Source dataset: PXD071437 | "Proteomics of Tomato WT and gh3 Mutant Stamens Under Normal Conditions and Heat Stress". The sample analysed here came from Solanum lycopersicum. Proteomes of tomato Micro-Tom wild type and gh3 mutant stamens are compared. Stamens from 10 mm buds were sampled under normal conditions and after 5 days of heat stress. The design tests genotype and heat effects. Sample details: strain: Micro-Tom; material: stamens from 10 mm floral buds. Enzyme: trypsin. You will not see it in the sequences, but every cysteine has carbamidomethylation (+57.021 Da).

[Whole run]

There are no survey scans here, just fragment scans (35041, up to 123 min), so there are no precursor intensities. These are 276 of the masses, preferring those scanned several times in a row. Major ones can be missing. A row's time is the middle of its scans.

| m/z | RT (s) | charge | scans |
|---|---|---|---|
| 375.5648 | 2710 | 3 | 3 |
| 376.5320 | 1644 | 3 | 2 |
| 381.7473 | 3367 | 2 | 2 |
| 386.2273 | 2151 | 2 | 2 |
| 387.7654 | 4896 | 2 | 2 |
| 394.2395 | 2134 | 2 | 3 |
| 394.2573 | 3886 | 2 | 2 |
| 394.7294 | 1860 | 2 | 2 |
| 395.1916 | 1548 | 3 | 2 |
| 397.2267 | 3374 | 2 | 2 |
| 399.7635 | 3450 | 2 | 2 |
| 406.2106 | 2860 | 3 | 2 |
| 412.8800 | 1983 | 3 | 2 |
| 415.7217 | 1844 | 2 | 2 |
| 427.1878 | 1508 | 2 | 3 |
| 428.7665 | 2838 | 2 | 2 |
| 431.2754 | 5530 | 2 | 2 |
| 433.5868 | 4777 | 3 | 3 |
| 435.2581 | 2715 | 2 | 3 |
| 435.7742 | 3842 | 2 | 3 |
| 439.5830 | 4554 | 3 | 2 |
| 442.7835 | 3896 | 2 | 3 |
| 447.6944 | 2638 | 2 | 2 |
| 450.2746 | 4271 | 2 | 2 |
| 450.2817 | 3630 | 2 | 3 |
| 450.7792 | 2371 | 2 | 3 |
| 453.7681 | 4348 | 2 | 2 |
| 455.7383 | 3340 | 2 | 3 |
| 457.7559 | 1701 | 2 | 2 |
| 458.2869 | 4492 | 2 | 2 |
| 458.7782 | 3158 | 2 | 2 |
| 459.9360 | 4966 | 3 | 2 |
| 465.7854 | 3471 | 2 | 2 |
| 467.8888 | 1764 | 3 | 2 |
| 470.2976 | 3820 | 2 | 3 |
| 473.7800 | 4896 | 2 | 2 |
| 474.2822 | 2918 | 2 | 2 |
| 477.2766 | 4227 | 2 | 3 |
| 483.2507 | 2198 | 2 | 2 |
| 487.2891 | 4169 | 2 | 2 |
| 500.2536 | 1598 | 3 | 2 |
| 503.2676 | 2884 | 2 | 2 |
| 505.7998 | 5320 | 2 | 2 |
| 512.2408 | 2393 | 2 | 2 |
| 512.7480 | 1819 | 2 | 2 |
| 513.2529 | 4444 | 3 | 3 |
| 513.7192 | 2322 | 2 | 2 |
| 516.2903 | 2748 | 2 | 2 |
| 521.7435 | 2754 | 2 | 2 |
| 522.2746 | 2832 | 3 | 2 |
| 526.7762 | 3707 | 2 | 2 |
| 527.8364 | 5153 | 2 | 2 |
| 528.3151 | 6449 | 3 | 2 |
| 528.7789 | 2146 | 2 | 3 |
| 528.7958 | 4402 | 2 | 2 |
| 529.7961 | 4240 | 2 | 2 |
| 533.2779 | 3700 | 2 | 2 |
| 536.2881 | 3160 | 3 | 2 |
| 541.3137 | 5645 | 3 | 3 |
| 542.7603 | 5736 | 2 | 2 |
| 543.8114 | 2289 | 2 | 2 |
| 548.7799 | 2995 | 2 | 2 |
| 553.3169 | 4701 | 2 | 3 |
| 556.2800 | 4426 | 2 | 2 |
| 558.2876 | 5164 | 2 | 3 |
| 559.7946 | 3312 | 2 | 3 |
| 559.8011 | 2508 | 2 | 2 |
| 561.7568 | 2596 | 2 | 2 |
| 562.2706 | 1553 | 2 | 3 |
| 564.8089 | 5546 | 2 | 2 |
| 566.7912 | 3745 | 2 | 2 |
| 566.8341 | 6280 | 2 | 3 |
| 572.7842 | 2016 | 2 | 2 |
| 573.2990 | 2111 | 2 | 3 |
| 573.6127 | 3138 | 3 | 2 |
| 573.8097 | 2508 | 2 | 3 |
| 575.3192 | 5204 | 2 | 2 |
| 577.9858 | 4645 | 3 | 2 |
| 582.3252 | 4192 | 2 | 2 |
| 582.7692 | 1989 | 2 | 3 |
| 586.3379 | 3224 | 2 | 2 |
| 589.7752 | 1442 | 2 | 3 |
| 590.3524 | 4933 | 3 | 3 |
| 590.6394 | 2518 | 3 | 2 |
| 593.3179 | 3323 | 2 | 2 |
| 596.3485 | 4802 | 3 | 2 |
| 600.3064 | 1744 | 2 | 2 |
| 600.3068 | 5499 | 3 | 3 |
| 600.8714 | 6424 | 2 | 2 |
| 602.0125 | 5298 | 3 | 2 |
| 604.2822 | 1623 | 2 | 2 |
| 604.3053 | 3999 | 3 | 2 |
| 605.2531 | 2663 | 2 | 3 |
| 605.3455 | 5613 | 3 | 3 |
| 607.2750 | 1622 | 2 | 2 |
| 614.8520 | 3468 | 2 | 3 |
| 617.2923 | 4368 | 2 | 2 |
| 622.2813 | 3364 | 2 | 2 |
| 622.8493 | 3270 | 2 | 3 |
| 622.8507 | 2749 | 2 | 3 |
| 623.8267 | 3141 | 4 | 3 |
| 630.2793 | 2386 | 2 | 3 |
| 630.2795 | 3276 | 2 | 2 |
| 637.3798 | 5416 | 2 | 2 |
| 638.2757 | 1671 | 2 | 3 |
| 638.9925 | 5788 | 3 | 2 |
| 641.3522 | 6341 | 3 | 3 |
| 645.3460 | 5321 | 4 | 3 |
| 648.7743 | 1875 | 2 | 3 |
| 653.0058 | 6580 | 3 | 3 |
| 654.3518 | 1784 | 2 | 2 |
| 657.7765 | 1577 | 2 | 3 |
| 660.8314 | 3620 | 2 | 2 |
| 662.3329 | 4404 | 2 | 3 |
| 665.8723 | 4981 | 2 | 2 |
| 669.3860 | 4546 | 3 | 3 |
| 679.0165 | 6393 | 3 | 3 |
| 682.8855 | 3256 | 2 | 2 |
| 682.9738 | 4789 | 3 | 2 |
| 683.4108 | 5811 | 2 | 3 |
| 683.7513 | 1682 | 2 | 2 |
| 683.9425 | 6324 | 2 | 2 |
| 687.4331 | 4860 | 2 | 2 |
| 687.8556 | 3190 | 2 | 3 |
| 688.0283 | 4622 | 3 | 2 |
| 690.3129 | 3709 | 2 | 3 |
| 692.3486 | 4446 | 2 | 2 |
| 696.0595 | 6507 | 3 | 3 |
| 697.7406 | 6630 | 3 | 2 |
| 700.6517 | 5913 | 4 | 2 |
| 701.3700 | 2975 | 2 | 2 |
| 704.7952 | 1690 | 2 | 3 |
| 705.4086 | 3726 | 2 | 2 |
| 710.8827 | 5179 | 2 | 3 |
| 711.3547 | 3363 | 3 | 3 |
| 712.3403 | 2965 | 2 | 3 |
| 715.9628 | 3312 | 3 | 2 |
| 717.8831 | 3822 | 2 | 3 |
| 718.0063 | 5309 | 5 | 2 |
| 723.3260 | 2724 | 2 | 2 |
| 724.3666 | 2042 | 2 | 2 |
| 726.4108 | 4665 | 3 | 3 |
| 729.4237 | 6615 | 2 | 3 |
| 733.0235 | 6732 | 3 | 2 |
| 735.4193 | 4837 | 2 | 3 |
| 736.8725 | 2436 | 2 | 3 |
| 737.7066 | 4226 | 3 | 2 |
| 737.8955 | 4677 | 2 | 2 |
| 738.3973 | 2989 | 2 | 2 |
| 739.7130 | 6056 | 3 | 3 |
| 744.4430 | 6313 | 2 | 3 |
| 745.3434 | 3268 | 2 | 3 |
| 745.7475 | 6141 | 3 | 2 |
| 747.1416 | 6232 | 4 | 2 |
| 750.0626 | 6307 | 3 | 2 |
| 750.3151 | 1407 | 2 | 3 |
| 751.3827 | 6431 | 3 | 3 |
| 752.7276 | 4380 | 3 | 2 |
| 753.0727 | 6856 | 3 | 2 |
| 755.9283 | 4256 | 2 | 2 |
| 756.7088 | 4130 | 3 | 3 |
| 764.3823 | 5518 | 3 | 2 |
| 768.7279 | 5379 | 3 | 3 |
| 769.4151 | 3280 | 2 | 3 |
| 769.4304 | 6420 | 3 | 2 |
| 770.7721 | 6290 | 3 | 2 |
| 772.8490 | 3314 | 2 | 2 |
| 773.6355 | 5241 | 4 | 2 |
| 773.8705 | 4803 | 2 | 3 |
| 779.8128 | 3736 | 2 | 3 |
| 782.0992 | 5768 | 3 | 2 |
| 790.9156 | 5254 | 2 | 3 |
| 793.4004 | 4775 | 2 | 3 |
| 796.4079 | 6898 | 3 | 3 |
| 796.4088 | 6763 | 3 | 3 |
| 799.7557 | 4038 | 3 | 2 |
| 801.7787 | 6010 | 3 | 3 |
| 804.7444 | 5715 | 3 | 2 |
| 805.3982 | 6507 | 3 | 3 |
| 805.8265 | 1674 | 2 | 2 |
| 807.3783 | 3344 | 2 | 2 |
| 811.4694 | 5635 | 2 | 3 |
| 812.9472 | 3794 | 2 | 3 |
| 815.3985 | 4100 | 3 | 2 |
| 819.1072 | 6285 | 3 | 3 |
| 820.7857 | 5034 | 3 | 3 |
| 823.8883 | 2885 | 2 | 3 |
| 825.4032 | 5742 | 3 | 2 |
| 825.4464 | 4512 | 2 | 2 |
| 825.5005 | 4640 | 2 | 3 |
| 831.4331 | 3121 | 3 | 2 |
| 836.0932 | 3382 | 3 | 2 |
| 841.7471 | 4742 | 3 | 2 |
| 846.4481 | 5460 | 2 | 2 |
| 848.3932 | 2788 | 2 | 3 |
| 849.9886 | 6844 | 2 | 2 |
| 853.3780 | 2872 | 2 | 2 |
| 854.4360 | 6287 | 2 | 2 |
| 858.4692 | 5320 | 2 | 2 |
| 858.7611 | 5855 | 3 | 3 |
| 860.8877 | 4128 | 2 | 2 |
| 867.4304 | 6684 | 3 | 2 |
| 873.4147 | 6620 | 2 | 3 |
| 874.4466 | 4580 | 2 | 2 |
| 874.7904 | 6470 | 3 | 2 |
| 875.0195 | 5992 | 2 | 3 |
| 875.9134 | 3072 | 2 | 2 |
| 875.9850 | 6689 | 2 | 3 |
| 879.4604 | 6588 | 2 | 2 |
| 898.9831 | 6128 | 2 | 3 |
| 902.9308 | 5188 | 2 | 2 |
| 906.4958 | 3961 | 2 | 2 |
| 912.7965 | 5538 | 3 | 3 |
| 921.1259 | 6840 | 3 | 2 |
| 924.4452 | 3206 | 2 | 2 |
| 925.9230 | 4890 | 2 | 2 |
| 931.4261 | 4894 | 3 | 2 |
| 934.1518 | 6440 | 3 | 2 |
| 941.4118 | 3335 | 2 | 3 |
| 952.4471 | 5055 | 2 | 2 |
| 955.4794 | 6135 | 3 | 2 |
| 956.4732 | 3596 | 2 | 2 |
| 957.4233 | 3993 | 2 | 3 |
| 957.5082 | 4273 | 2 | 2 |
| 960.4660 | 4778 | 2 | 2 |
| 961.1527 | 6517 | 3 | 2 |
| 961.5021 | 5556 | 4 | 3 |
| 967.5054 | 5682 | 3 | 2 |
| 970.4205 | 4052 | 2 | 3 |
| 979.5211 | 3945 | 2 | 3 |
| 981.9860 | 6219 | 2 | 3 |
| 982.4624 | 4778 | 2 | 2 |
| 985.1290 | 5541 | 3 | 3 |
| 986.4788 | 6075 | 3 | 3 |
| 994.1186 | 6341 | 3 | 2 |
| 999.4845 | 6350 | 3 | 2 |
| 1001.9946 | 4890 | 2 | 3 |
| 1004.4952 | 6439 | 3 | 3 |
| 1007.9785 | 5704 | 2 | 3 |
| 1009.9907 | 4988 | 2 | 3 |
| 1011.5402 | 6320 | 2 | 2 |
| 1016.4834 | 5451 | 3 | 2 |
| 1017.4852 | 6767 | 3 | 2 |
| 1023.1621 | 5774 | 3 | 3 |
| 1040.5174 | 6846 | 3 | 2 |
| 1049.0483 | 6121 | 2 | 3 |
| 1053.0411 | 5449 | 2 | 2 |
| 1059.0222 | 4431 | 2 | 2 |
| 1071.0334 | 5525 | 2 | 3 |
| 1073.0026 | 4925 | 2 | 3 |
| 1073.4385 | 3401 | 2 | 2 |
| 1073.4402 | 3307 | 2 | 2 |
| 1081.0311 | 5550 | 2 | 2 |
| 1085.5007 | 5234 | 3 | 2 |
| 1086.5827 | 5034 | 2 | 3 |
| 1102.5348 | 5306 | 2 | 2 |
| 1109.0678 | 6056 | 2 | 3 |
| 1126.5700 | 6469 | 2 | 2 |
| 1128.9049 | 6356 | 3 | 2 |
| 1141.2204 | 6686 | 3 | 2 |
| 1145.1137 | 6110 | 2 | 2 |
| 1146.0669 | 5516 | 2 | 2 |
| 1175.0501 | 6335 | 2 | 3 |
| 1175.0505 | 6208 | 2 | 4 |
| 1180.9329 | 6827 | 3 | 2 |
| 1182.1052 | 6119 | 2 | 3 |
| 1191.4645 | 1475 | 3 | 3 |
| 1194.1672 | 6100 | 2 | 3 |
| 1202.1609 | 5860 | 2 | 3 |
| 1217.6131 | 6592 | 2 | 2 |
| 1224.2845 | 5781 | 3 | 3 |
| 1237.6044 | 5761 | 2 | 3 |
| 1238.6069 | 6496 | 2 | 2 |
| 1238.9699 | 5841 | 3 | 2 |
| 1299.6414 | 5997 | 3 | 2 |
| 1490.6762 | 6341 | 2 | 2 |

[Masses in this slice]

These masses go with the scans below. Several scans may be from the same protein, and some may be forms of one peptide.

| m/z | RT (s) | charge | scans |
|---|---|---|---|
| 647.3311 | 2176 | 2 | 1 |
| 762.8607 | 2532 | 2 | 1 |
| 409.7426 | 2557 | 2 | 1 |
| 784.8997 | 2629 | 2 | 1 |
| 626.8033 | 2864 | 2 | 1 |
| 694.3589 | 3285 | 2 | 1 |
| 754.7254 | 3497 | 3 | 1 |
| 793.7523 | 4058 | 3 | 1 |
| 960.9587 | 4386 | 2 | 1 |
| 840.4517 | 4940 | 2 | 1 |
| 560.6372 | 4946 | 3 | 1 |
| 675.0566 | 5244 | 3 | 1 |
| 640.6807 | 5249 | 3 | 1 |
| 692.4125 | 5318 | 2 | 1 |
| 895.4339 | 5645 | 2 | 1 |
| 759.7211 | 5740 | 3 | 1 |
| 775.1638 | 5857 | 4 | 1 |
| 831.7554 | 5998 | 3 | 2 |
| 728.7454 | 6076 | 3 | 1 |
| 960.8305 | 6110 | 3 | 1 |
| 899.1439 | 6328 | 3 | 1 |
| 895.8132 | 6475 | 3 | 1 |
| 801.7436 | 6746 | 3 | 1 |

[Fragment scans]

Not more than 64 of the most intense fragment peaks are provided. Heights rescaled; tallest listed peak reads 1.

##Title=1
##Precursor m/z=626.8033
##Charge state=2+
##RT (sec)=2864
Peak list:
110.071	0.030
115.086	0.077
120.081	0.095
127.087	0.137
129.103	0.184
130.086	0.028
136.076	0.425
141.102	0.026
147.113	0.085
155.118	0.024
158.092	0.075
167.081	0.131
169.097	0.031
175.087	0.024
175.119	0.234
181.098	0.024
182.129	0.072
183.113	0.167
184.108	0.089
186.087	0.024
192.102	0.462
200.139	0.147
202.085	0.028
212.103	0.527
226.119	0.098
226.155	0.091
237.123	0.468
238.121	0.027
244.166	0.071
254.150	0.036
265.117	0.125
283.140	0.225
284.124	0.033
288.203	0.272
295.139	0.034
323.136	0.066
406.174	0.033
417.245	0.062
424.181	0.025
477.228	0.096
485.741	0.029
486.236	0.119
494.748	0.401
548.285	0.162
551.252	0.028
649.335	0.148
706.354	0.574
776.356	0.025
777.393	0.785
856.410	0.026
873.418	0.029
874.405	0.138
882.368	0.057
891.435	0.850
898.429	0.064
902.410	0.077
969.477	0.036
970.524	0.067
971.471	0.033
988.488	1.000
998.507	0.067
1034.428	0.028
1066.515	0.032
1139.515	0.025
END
Annotated peaks: 136.076 -> Imm-Y, 158.092 -> y(1)-NH3, 175.119 -> y(1), 184.108 -> int. PN-CO, 186.087 -> int. NA, 212.103 -> int. PN, 237.123 -> a(2), 265.117 -> b(2), 283.140 -> int. PNA, 288.203 -> y(2), 417.245 -> y(3), 485.741 -> y(9)-H2O²⁺, 486.236 -> y(9)-NH3²⁺, 494.748 -> y(9)²⁺, 548.285 -> y(4), 649.335 -> y(5), 706.354 -> y(6), 777.393 -> y(7), 873.418 -> y(8)-H2O, 874.405 -> y(8)-NH3, 891.435 -> y(8), 988.488 -> y(9)
Interpretation: YTPNAGTMELR (99%)
Source protein: Bifunctional aspartate aminotransferase and glutamate/aspartate-prephenate aminotransferase (PAT, E5LBC4)

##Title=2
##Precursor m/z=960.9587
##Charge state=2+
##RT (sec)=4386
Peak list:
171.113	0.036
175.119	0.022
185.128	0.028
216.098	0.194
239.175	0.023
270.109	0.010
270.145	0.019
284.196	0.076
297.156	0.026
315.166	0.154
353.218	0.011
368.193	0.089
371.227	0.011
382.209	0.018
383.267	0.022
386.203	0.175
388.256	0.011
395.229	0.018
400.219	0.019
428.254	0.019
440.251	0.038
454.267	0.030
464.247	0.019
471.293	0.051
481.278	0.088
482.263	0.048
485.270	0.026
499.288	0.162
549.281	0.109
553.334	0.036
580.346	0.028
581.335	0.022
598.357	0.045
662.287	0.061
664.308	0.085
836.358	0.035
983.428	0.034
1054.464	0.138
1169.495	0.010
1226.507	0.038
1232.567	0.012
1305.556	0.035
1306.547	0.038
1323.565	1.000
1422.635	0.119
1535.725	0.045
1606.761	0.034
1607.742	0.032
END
Annotated peaks: 171.113 -> int. VA, 175.119 -> y(1), 185.128 -> int. AL, 216.098 -> b(2), 270.109 -> int. PGD, 284.196 -> int. VAL, 297.156 -> b(3)-H2O, 315.166 -> b(3), 368.193 -> b(4)-H2O, 383.267 -> int. VALV, 386.203 -> b(4), 471.293 -> a(5), 481.278 -> b(5)-H2O, 482.263 -> b(5)-NH3, 499.288 -> b(5), 549.281 -> y(4), 580.346 -> b(6)-H2O, 581.335 -> b(6)-NH3, 598.357 -> b(6), 662.287 -> y(12)²⁺, 664.308 -> y(5), 836.358 -> y(7), 983.428 -> y(8), 1054.464 -> y(9), 1169.495 -> y(10), 1226.507 -> y(11), 1305.556 -> y(12)-H2O, 1306.547 -> y(12)-NH3, 1323.565 -> y(12), 1422.635 -> y(13), 1535.725 -> y(14), 1606.761 -> y(15)
Interpretation: SQVALVPGDAFGDDTCIR (99%)
Source protein: Bifunctional aspartate aminotransferase and glutamate/aspartate-prephenate aminotransferase (PAT, E5LBC4)

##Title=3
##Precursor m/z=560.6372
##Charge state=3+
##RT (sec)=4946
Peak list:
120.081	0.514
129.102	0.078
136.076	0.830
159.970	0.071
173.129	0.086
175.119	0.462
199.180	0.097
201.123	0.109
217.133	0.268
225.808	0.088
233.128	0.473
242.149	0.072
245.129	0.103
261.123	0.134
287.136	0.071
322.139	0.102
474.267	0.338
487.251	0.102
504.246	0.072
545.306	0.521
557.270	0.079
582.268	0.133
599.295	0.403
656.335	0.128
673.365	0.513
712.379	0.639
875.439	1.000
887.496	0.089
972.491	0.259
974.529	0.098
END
Annotated peaks: 136.076 -> Imm-Y, 173.129 -> a(2), 175.119 -> y(1), 201.123 -> b(2), 242.149 -> int. LQ, 287.136 -> y(2)-NH3, 322.139 -> int. SYA, 474.267 -> y(4), 545.306 -> y(5), 656.335 -> y(6)-NH3, 673.365 -> y(6), 887.496 -> y(8), 974.529 -> y(9)
Interpretation: ISYAASLSTLQAAVER (90%)
Source protein: Bifunctional aspartate aminotransferase and glutamate/aspartate-prephenate aminotransferase (PAT, E5LBC4)

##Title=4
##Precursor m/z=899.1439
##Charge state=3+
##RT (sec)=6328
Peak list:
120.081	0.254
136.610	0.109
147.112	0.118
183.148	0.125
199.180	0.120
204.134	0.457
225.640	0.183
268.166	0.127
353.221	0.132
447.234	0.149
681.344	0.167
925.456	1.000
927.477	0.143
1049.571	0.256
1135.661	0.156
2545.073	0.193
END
Annotated peaks: 120.081 -> Imm-F, 147.112 -> y(1), 204.134 -> y(2), 268.166 -> int. PLG, 447.234 -> y(4), 681.344 -> y(6), 925.456 -> y(8)
Interpretation: LSQPPPIATVPLGTGNNLPFSFGWGK (60%)
Source protein: Diacylglycerol kinase (LOC101257014, A0A3Q7ICL0), if the peptide is right

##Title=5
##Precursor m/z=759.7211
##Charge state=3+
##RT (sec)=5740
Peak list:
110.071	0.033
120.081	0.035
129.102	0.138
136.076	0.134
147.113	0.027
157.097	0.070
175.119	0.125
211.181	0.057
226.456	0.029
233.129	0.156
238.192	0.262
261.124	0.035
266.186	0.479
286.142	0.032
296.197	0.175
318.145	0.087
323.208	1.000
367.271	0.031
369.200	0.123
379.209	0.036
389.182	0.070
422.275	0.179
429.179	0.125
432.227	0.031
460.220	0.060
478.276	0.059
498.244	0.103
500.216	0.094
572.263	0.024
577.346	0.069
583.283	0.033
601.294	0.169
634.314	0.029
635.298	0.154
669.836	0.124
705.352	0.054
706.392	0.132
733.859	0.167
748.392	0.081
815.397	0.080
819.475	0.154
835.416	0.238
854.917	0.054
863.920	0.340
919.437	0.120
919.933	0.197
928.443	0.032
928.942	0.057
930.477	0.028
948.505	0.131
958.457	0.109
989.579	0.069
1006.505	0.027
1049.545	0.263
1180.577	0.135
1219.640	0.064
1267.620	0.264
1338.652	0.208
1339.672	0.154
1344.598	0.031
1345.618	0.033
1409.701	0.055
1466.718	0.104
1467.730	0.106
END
Annotated peaks: 120.081 -> Imm-F, 136.076 -> Imm-Y, 175.119 -> y(1), 379.209 -> y(3), 478.276 -> y(4), 577.346 -> y(5), 583.283 -> b(5)-H2O, 601.294 -> b(5), 635.298 -> b(11)-H2O²⁺, 706.392 -> y(6), 819.475 -> y(7), 958.457 -> b(8), 989.579 -> y(9), 1219.640 -> y(11), 1344.598 -> b(12)
Interpretation: DRDLTPPYVDDGLIEVVGFR with an M+1 precursor (99%)
Source protein: Diacylglycerol kinase (LOC101257014, A0A3Q7ICL0)

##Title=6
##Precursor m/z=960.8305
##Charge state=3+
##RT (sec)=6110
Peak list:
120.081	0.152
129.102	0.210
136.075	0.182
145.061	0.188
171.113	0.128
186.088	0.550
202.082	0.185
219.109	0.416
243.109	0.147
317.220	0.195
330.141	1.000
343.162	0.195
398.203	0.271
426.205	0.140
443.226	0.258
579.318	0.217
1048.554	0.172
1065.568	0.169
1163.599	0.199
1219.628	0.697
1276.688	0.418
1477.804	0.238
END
Annotated peaks: 120.081 -> Imm-F, 129.102 -> y(1)-H2O, 136.075 -> Imm-Y, 145.061 -> b(2), 171.113 -> int. LG, 186.088 -> int. GQ, 202.082 -> b(3), 243.109 -> int. GGQ, 317.220 -> y(3), 330.141 -> b(4), 343.162 -> int. DQV, 443.226 -> b(5), 579.318 -> y(5), 1048.554 -> y(18)²⁺, 1163.599 -> y(10), 1219.628 -> y(22)²⁺, 1276.688 -> y(11)
Interpretation: SGGQLGGDLLNTYQSLLNKDQVFDLGK (90%)
Source protein: Diacylglycerol kinase (LOC101257014, A0A3Q7ICL0)

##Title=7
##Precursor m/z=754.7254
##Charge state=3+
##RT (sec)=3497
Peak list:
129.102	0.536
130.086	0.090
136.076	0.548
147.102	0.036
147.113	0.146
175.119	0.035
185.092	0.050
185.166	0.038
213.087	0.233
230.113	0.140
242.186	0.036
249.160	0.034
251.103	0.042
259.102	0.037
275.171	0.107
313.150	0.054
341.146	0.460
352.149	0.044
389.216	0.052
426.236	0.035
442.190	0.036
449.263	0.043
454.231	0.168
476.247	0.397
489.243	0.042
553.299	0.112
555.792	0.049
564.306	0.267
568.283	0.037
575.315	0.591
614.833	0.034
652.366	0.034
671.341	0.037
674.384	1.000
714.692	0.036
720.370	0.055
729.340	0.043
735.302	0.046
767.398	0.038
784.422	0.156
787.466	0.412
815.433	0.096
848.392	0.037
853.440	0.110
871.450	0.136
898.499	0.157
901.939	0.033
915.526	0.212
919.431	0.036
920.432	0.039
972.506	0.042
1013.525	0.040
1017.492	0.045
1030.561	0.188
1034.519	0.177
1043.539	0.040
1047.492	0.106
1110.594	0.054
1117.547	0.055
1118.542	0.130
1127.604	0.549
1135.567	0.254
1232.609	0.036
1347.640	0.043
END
Annotated peaks: 129.102 -> y(1)-H2O, 130.086 -> y(1)-NH3, 136.076 -> Imm-Y, 147.113 -> y(1), 185.092 -> int. PD-CO, 213.087 -> int. PD, 230.113 -> y(5)-NH3²⁺, 242.186 -> b(2), 251.103 -> int. SY, 259.102 -> int. SNG, 275.171 -> y(3), 341.146 -> int. PDQ, 352.149 -> int. SYT, 389.216 -> y(4), 442.190 -> int. TPDQ, 449.263 -> y(9)-H2O²⁺, 454.231 -> int. PDQI, 476.247 -> y(5), 553.299 -> int. PDQIV, 555.792 -> y(11)-NH3²⁺, 564.306 -> y(11)²⁺, 568.283 -> b(10)²⁺, 575.315 -> y(6), 614.833 -> y(12)²⁺, 652.366 -> int. PDQIVV, 671.341 -> b(6), 674.384 -> y(7), 729.340 -> b(13)-H2O²⁺, 767.398 -> b(7)-NH3, 784.422 -> b(7), 787.466 -> y(8), 853.440 -> b(8)-H2O, 871.450 -> b(8), 898.499 -> y(9)-NH3, 915.526 -> y(9), 1013.525 -> y(10)-NH3, 1017.492 -> b(9)-NH3, 1030.561 -> y(10), 1034.519 -> b(9), 1110.594 -> y(11)-NH3, 1117.547 -> b(10)-H2O, 1118.542 -> b(10)-NH3, 1127.604 -> y(11), 1135.567 -> b(10), 1232.609 -> b(11), 1347.640 -> b(12)
Interpretation: LKEENGLSYTPDQIVVSNGAK (99%)
Source protein: Bifunctional aspartate aminotransferase and glutamate/aspartate-prephenate aminotransferase (PAT, E5LBC4)

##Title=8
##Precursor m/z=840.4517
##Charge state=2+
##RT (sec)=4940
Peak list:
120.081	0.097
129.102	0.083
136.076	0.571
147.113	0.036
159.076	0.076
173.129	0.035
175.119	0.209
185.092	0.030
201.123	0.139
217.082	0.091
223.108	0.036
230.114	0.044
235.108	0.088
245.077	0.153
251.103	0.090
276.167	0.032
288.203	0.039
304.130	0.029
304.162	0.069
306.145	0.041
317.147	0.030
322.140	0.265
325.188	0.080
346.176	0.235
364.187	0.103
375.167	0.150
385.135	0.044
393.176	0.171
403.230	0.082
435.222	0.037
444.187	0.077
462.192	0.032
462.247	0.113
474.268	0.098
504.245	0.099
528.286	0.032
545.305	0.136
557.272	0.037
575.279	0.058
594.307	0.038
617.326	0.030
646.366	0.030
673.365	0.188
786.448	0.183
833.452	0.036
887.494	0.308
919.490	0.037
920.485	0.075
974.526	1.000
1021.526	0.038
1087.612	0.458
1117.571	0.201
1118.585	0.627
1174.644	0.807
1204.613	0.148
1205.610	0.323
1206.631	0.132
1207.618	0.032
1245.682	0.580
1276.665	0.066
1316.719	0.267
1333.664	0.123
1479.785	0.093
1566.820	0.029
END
The same neutral mass as scan 3, in a different charge state and at about the same time. Recurring here: that scan's b(2), y(1), y(4), y(5), y(6), y(8) and y(9).
Annotated peaks: 136.076 -> Imm-Y, 159.076 -> int. AS, 173.129 -> a(2), 175.119 -> y(1), 201.123 -> b(2), 223.108 -> int. SY-CO, 230.114 -> int. AAS, 235.108 -> int. YA, 251.103 -> int. SY, 304.130 -> int. SYA-H2O, 304.162 -> y(2), 306.145 -> int. YAA, 322.140 -> int. SYA, 346.176 -> b(3)-H2O, 364.187 -> b(3), 393.176 -> int. SYAA, 403.230 -> y(3), 435.222 -> b(4), 474.268 -> y(4), 545.305 -> y(5), 575.279 -> b(6)-H2O, 673.365 -> y(6), 786.448 -> y(7), 887.494 -> y(8), 974.526 -> y(9), 1087.612 -> y(10), 1174.644 -> y(11), 1206.631 -> b(12), 1245.682 -> y(12), 1316.719 -> y(13), 1479.785 -> y(14), 1566.820 -> y(15)
Interpretation: ISYAASLSTLQAAVER (99%)
Source protein: Bifunctional aspartate aminotransferase and glutamate/aspartate-prephenate aminotransferase (PAT, E5LBC4)

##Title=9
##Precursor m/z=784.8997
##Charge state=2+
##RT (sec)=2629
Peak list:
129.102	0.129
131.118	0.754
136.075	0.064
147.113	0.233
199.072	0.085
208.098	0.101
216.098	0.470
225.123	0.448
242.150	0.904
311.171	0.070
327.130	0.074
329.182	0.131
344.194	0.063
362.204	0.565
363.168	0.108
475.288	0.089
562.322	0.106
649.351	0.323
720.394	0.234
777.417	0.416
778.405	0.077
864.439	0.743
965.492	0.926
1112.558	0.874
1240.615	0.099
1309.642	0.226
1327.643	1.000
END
Annotated peaks: 129.102 -> y(1)-H2O, 147.113 -> y(1), 216.098 -> int. QS, 225.123 -> b(2)-NH3, 242.150 -> b(2), 311.171 -> b(3)-H2O, 329.182 -> b(3), 344.194 -> y(3)-H2O, 362.204 -> y(3), 363.168 -> int. SQF, 475.288 -> y(4), 562.322 -> y(5), 649.351 -> y(6), 720.394 -> y(7), 777.417 -> y(8), 864.439 -> y(9), 965.492 -> y(10), 1112.558 -> y(11), 1240.615 -> y(12), 1309.642 -> y(13)-H2O, 1327.643 -> y(13)
Interpretation: LQSQFTSGASSISQK (99%)
Source protein: Bifunctional aspartate aminotransferase and glutamate/aspartate-prephenate aminotransferase (PAT, E5LBC4)

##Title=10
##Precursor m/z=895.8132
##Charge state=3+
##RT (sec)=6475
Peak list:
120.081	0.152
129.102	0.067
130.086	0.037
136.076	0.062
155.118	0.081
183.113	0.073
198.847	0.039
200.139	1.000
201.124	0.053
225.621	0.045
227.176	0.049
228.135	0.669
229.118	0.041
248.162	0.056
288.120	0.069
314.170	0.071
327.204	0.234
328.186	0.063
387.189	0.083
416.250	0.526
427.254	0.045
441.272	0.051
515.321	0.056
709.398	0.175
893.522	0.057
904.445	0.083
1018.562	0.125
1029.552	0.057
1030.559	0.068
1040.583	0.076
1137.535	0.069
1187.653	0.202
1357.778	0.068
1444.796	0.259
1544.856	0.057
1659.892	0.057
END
Annotated peaks: 120.081 -> Imm-F, 129.102 -> y(1)-H2O, 130.086 -> y(1)-NH3, 183.113 -> int. VT-H2O, 200.139 -> a(2), 201.124 -> int. VT, 228.135 -> b(2), 229.118 -> int. EV, 248.162 -> y(2), 288.120 -> int. TGE, 327.204 -> b(3), 387.189 -> int. VTGE, 416.250 -> y(4), 515.321 -> y(5), 709.398 -> y(7), 893.522 -> y(9), 1040.583 -> y(10), 1187.653 -> y(11), 1357.778 -> y(13), 1444.796 -> y(14)
Interpretation: NIVTGEVSDLNVSGLFFAIGHVPATK (90%)
Source protein: Thioredoxin reductase (A0A3Q7F5X6)

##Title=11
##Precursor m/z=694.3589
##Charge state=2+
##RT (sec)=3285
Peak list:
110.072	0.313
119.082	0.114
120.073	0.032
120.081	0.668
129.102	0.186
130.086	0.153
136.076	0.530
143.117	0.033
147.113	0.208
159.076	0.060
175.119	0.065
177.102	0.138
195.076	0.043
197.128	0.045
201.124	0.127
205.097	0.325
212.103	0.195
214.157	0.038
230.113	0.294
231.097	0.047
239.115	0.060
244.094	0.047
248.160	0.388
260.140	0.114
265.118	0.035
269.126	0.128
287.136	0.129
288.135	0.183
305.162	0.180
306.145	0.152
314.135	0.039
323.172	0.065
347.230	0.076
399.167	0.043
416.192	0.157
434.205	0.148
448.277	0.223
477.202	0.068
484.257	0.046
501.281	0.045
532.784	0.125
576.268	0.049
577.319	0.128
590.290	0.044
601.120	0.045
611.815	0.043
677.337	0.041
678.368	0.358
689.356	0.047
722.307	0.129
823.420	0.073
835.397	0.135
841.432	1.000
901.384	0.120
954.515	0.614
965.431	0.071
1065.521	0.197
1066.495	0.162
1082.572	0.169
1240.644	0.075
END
Annotated peaks: 120.081 -> Imm-F, 129.102 -> y(1)-H2O, 130.086 -> y(1)-NH3, 136.076 -> Imm-Y, 147.113 -> y(1), 159.076 -> int. GT, 177.102 -> a(2), 201.124 -> int. TV, 205.097 -> b(2), 212.103 -> int. TQ-H2O, 230.113 -> int. TQ, 231.097 -> int. TE, 248.160 -> y(2), 265.118 -> int. YT, 269.126 -> int. GTQ-H2O, 287.136 -> int. GTQ, 288.135 -> b(3)-H2O, 306.145 -> b(3), 347.230 -> y(3), 416.192 -> b(4)-H2O, 434.205 -> b(4), 448.277 -> y(4), 532.784 -> y(9)-H2O²⁺, 577.319 -> y(5), 611.815 -> y(11)-H2O²⁺, 678.368 -> y(6), 823.420 -> y(7)-H2O, 841.432 -> y(7), 954.515 -> y(8), 1082.572 -> y(9), 1240.644 -> y(11)
Interpretation: FGTQIYTETVTK (99%)
Source protein: Thioredoxin reductase (A0A3Q7F5X6)

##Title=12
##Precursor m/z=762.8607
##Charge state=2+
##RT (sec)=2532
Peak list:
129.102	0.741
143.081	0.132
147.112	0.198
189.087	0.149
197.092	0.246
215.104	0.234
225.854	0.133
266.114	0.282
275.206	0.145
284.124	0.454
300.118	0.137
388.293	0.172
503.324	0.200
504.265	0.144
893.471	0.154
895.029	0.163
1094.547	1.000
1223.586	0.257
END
Annotated peaks: 129.102 -> y(1)-H2O, 147.112 -> y(1), 189.087 -> int. TS, 197.092 -> b(2)-H2O, 215.104 -> b(2), 275.206 -> y(2), 284.124 -> b(3)-H2O, 388.293 -> y(3), 503.324 -> y(4), 504.265 -> y(8)²⁺, 893.471 -> y(7), 1094.547 -> y(9), 1223.586 -> y(10)
Interpretation: [Acetyl]-ATSESNFNEDIKK (99%)
Source protein: Diacylglycerol kinase (LOC101257014, A0A3Q7ICL0)

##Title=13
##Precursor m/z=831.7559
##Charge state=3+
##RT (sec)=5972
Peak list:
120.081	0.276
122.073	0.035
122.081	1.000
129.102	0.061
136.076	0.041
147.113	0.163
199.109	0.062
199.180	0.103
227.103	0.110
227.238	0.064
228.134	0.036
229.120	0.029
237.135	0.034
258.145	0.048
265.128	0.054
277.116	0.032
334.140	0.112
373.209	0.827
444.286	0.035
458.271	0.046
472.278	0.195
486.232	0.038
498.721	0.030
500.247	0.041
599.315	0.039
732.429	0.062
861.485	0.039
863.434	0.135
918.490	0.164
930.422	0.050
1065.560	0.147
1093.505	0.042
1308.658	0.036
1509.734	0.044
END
Annotated peaks: no ion series assigned
Interpretation: not identified

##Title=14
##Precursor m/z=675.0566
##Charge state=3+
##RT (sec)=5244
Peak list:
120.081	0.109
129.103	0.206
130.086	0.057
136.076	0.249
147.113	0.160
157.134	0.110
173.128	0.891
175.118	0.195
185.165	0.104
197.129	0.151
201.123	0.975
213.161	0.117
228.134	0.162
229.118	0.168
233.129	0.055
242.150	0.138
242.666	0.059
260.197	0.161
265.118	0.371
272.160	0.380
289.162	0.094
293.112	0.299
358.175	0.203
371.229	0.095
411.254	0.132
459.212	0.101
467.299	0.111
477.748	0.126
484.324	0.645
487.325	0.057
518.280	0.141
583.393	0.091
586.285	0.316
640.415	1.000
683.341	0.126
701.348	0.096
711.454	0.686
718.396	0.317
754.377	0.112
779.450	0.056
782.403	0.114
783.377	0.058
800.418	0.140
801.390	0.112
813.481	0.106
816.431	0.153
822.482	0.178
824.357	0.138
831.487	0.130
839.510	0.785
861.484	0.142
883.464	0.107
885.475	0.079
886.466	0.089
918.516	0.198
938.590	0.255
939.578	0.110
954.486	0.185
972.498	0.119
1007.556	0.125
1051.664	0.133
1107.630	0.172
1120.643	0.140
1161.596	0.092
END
Annotated peaks: 173.128 -> a(2), 175.118 -> y(1), 185.165 -> int. LV-CO, 197.129 -> int. VP, 201.123 -> b(2), 213.161 -> int. LV, 228.134 -> int. VQ, 242.666 -> y(4)²⁺, 272.160 -> b(3), 467.299 -> y(4)-NH3, 484.324 -> y(4), 583.393 -> y(5), 640.415 -> y(6), 711.454 -> y(7), 782.403 -> b(8)-H2O, 800.418 -> b(8), 822.482 -> y(8)-NH3, 839.510 -> y(8), 954.486 -> b(10)-H2O, 972.498 -> b(10), 1051.664 -> y(10)
Interpretation: TVAITDQATALVQAGVPVIR (99%)
Source protein: Bifunctional aspartate aminotransferase and glutamate/aspartate-prephenate aminotransferase (PAT, E5LBC4)
Probable co-eluting peptide: EYVPPYLDQSLSIEELK, 3+, precursor 675.01. Ions: 147.113 -> y(1), 260.197 -> y(2), 293.112 -> b(2), 518.280 -> y(4), 586.285 -> b(5), 718.396 -> y(6), 831.487 -> y(7), 918.516 -> y(8), 1161.596 -> y(10)

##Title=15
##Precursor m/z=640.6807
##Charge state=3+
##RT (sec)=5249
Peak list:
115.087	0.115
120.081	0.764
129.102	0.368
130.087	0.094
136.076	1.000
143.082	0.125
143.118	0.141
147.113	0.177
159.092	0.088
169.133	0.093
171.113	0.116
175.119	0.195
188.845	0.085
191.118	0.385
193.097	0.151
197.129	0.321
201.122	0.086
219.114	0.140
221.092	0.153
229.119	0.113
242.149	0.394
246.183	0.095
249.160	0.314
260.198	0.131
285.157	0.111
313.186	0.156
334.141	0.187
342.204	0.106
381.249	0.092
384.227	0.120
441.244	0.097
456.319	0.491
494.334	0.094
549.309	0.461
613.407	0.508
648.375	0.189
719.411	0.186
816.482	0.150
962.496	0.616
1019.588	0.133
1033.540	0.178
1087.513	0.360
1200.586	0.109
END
Annotated peaks: 115.087 -> a(2), 129.102 -> y(1)-H2O, 130.087 -> y(1)-NH3, 136.076 -> Imm-Y, 143.082 -> b(2), 147.113 -> y(1), 242.149 -> b(3), 246.183 -> y(2), 313.186 -> b(4), 384.227 -> b(5), 549.309 -> y(5), 648.375 -> y(6), 719.411 -> y(7), 962.496 -> y(10), 1033.540 -> y(11)
Interpretation: AAVAALGLGYAGGEAVATMVK (99%)
Source protein: Bifunctional aspartate aminotransferase and glutamate/aspartate-prephenate aminotransferase (PAT, E5LBC4)

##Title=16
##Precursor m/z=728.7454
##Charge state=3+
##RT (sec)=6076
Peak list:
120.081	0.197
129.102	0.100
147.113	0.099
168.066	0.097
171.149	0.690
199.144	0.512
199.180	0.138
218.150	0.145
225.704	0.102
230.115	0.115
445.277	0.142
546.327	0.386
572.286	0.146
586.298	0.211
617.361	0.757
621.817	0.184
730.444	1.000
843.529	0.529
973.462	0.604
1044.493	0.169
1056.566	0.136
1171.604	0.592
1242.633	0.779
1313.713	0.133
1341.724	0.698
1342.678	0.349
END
Annotated peaks: 129.102 -> y(1)-H2O, 147.113 -> y(1), 171.149 -> a(2), 199.144 -> b(2), 218.150 -> y(2), 230.115 -> int. ATG, 445.277 -> y(5), 546.327 -> y(6), 586.298 -> b(11)²⁺, 617.361 -> y(7), 621.817 -> b(12)²⁺, 730.444 -> y(8), 843.529 -> y(9), 1056.566 -> b(10), 1171.604 -> b(11), 1242.633 -> b(12)
Interpretation: VVSDDRTVLADAVILATGAVAK (99%)
Source protein: Thioredoxin reductase (A0A3Q7F5X6)

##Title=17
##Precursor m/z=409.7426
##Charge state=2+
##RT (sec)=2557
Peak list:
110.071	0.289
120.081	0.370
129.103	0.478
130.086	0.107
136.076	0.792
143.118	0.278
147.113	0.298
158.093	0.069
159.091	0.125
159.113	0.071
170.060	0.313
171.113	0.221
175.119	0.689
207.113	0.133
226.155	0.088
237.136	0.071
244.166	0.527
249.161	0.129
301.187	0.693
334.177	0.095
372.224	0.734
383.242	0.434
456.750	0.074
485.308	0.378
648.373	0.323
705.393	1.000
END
Annotated peaks: 129.103 -> y(1)-H2O, 130.086 -> y(1)-NH3, 136.076 -> Imm-Y, 143.118 -> a(2), 147.113 -> y(1), 171.113 -> b(2), 226.155 -> y(2)-H2O, 244.166 -> y(2), 301.187 -> y(3), 334.177 -> b(3), 372.224 -> y(4), 485.308 -> y(5), 648.373 -> y(6), 705.393 -> y(7)
Interpretation: LGYIAGPK (99%)
Source protein: Bifunctional aspartate aminotransferase and glutamate/aspartate-prephenate aminotransferase (PAT, E5LBC4)

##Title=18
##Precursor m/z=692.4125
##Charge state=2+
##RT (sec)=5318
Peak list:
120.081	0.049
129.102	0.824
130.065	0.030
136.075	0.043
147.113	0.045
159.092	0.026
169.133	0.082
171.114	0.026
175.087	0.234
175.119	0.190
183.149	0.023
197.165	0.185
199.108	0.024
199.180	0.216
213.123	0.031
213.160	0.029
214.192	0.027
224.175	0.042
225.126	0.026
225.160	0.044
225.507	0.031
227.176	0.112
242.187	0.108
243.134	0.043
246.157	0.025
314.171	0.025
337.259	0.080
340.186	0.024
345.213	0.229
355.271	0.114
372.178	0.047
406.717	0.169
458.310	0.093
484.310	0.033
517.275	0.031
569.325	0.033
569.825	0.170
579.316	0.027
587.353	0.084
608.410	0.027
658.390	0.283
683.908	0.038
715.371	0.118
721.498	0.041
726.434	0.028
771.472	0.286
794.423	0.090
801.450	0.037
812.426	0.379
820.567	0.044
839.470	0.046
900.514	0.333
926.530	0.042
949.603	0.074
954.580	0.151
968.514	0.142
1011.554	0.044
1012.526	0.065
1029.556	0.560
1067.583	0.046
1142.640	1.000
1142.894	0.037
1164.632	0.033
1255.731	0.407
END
Annotated peaks: 171.114 -> int. VA, 175.119 -> y(1), 199.180 -> int. LL-CO, 213.160 -> int. IV, 214.192 -> a(2), 224.175 -> b(2)-H2O, 225.126 -> int. LE-H2O, 225.160 -> b(2)-NH3, 227.176 -> int. LL, 242.187 -> b(2), 243.134 -> int. LE, 246.157 -> y(2), 314.171 -> int. EIA, 337.259 -> b(3)-H2O, 355.271 -> b(3), 372.178 -> int. LEE, 458.310 -> y(4), 484.310 -> b(4), 587.353 -> y(5), 658.390 -> y(6), 683.908 -> p-NH3²⁺, 726.434 -> b(6), 771.472 -> y(7), 900.514 -> y(8), 926.530 -> b(8), 1011.554 -> y(9)-H2O, 1012.526 -> y(9)-NH3, 1029.556 -> y(9), 1142.640 -> y(10), 1255.731 -> y(11)
Interpretation: KLLEEIAEIVAR (99%)
Source protein: Bifunctional aspartate aminotransferase and glutamate/aspartate-prephenate aminotransferase (PAT, E5LBC4)

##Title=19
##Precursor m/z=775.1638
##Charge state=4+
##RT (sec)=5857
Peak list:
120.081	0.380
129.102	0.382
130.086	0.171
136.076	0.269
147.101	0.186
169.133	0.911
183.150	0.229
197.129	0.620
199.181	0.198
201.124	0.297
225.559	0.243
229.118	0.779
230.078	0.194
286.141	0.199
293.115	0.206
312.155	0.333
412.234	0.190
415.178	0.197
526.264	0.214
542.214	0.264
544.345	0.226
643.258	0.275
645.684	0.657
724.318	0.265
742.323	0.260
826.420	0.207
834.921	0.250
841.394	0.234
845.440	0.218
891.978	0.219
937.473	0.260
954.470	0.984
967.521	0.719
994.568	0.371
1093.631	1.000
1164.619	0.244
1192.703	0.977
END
Annotated peaks: 129.102 -> y(1)-H2O, 130.086 -> y(1)-NH3, 169.133 -> int. PV-CO, 197.129 -> int. PV, 201.124 -> a(2), 229.118 -> b(2), 286.141 -> b(3), 312.155 -> int. PVD, 412.234 -> int. PWK, 415.178 -> b(4), 526.264 -> b(9)²⁺, 544.345 -> y(5), 643.258 -> int. PVDDDT, 826.420 -> b(7), 954.470 -> b(8), 967.521 -> y(18)²⁺, 994.568 -> y(9), 1093.631 -> y(10), 1164.619 -> b(10), 1192.703 -> y(11)
Interpretation: IDGEPWKQPLPVDDDTVVVEIAHLGQVK (90%)
Source protein: Diacylglycerol kinase (LOC101257014, A0A3Q7ICL0)

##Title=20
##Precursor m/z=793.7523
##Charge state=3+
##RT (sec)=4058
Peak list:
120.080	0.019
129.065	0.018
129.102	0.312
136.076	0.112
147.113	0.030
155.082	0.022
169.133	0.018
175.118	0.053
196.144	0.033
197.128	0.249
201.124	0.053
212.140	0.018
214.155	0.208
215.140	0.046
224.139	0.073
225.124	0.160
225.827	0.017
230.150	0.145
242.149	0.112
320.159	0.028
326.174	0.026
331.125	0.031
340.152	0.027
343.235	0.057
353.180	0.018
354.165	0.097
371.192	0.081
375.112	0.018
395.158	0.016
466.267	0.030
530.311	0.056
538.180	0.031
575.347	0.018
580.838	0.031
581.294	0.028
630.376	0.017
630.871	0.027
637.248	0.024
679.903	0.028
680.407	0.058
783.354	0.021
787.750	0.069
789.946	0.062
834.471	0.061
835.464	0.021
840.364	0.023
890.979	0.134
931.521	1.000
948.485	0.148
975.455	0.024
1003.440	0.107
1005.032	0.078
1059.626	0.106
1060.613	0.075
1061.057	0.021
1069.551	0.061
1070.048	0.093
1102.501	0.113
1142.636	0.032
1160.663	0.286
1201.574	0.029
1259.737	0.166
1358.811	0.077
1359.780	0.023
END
Annotated peaks: 136.076 -> Imm-Y, 155.082 -> int. PG, 175.118 -> y(1), 197.128 -> int. TL-H2O, 201.124 -> int. VT, 212.140 -> int. TK-H2O, 214.155 -> a(2), 215.140 -> int. TL, 224.139 -> b(2)-H2O, 225.124 -> b(2)-NH3, 230.150 -> int. TK, 242.149 -> b(2), 320.159 -> int. GYV, 353.180 -> b(3)-H2O, 354.165 -> b(3)-NH3, 371.192 -> b(3), 375.112 -> int. DSDG, 466.267 -> y(9)²⁺, 530.311 -> y(10)²⁺, 575.347 -> y(5), 580.838 -> y(11)²⁺, 581.294 -> b(5)-H2O, 630.376 -> y(12)²⁺, 679.903 -> y(13)²⁺, 783.354 -> b(7)-H2O, 787.750 -> p-H2O³⁺, 789.946 -> y(15)²⁺, 834.471 -> y(8), 840.364 -> b(8)-H2O, 890.979 -> y(17)²⁺, 931.521 -> y(9), 948.485 -> y(18)²⁺, 1003.440 -> b(9)-H2O, 1005.032 -> y(19)²⁺, 1059.626 -> y(10), 1061.057 -> y(20)-NH3²⁺, 1069.551 -> y(20)²⁺, 1070.048 -> y(20)²⁺ isotope, 1102.501 -> b(10)-H2O, 1142.636 -> y(11)-H2O, 1160.663 -> y(11), 1201.574 -> b(11)-H2O, 1259.737 -> y(12), 1358.811 -> y(13)
Interpretation: QLELDSDGYVVTKPGTTLTSVR (99%)
Source protein: Thioredoxin reductase (A0A3Q7F5X6)

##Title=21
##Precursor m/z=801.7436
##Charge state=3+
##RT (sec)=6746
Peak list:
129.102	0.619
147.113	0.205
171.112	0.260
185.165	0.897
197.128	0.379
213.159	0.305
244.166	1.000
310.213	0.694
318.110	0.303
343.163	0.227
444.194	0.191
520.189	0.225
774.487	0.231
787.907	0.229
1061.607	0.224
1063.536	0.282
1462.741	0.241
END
Annotated peaks: 129.102 -> y(1)-H2O, 147.113 -> y(1), 244.166 -> y(2), 310.213 -> int. PVI, 318.110 -> b(3), 520.189 -> b(5), 787.907 -> y(14)²⁺, 1063.536 -> y(9)
Interpretation: MADAMPVILPTSISEDFLLDPK (90%)
Source protein: Bifunctional aspartate aminotransferase and glutamate/aspartate-prephenate aminotransferase (PAT, E5LBC4)

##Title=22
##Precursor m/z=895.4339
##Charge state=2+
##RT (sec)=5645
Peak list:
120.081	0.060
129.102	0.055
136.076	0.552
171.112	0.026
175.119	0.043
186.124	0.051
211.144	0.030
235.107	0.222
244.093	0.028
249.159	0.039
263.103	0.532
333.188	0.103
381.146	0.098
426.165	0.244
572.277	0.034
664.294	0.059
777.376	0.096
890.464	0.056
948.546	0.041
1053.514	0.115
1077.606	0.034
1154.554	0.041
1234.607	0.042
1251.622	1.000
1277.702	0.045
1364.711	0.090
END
Annotated peaks: 120.081 -> Imm-F, 136.076 -> Imm-Y, 175.119 -> y(1), 211.144 -> int. IP, 235.107 -> a(2), 263.103 -> b(2), 333.188 -> y(3), 426.165 -> b(3), 664.294 -> y(6), 777.376 -> y(7), 890.464 -> y(8), 1053.514 -> y(9), 1154.554 -> y(10), 1234.607 -> y(11)-NH3, 1251.622 -> y(11), 1364.711 -> y(12)
Interpretation: DFYIPTYILSEDASR (99%)
Source protein: Diacylglycerol kinase (LOC101257014, A0A3Q7ICL0)

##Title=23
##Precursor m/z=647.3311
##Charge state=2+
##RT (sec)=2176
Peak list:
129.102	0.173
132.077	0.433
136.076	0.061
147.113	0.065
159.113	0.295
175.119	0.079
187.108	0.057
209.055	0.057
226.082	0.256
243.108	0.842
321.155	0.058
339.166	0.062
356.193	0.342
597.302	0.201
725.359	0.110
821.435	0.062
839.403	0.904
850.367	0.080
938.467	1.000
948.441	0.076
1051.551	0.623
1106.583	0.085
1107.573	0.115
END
Annotated peaks: 136.076 -> Imm-Y, 175.119 -> y(1), 226.082 -> b(2)-NH3, 243.108 -> b(2), 339.166 -> b(3)-NH3, 356.193 -> b(3), 597.302 -> y(5), 725.359 -> y(6), 839.403 -> y(7), 938.467 -> y(8), 1051.551 -> y(9)
Interpretation: NQLVNQSTYAR (99%)
Source protein: Diacylglycerol kinase (LOC101257014, A0A3Q7ICL0)

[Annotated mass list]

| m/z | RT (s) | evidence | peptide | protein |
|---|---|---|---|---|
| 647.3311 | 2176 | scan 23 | NQLVNQSTYAR | Diacylglycerol kinase (A0A3Q7ICL0) |
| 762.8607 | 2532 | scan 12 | [Acetyl]-ATSESNFNEDIKK | Diacylglycerol kinase (A0A3Q7ICL0) |
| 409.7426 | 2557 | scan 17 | LGYIAGPK | PAT |
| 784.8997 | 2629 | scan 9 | LQSQFTSGASSISQK | PAT |
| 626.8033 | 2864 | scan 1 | YTPNAGTMELR | PAT |
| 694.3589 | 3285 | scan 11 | FGTQIYTETVTK | Thioredoxin reductase (A0A3Q7F5X6) |
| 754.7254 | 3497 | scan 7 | LKEENGLSYTPDQIVVSNGAK | PAT |
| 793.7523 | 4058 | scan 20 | QLELDSDGYVVTKPGTTLTSVR | Thioredoxin reductase (A0A3Q7F5X6) |
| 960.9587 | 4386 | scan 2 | SQVALVPGDAFGDDTCIR | PAT |
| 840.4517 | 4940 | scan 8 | ISYAASLSTLQAAVER | PAT |
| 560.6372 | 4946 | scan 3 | ISYAASLSTLQAAVER | PAT |
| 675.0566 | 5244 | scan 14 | TVAITDQATALVQAGVPVIR | PAT |
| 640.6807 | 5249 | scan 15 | AAVAALGLGYAGGEAVATMVK | PAT |
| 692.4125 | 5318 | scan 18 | KLLEEIAEIVAR | PAT |
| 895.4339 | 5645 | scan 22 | DFYIPTYILSEDASR | Diacylglycerol kinase (A0A3Q7ICL0) |
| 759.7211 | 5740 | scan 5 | DRDLTPPYVDDGLIEVVGFR with an M+1 precursor | Diacylglycerol kinase (A0A3Q7ICL0) |
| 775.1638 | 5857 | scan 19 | IDGEPWKQPLPVDDDTVVVEIAHLGQVK | Diacylglycerol kinase (A0A3Q7ICL0) |
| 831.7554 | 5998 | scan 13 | unknown | - |
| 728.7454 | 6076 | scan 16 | VVSDDRTVLADAVILATGAVAK | Thioredoxin reductase (A0A3Q7F5X6) |
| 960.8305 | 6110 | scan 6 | SGGQLGGDLLNTYQSLLNKDQVFDLGK | Diacylglycerol kinase (A0A3Q7ICL0) |
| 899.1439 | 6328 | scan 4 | LSQPPPIATVPLGTGNNLPFSFGWGK (uncertain) | Diacylglycerol kinase (A0A3Q7ICL0), if the peptide is right |
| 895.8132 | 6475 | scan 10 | NIVTGEVSDLNVSGLFFAIGHVPATK | Thioredoxin reductase (A0A3Q7F5X6) |
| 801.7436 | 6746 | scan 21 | MADAMPVILPTSISEDFLLDPK | PAT |

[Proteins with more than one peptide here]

- Scans 1, 2, 3, 7, 8, 9, 14, 15, 17, 18 and 21: 10 peptides of Bifunctional aspartate aminotransferase and glutamate/aspartate-prephenate aminotransferase (PAT, E5LBC4). These scans cover residues 89-108, 137-147, 154-174, 207-228, 257-268, 320-327, 336-371 and 433-466 of its 480 residues.
- Scans 5, 6, 12, 19, 22 and 23: 6 peptides of Diacylglycerol kinase (LOC101257014, A0A3Q7ICL0). These scans cover residues 2-29, 51-77, 264-274, 346-365 and 405-432 of its 493 residues. Scan 4 may belong here too.
- Scans 10, 11, 16 and 20: 4 peptides of Thioredoxin reductase (A0A3Q7F5X6). These scans cover residues 84-95, 105-126, 233-258 and 263-284 of its 329 residues.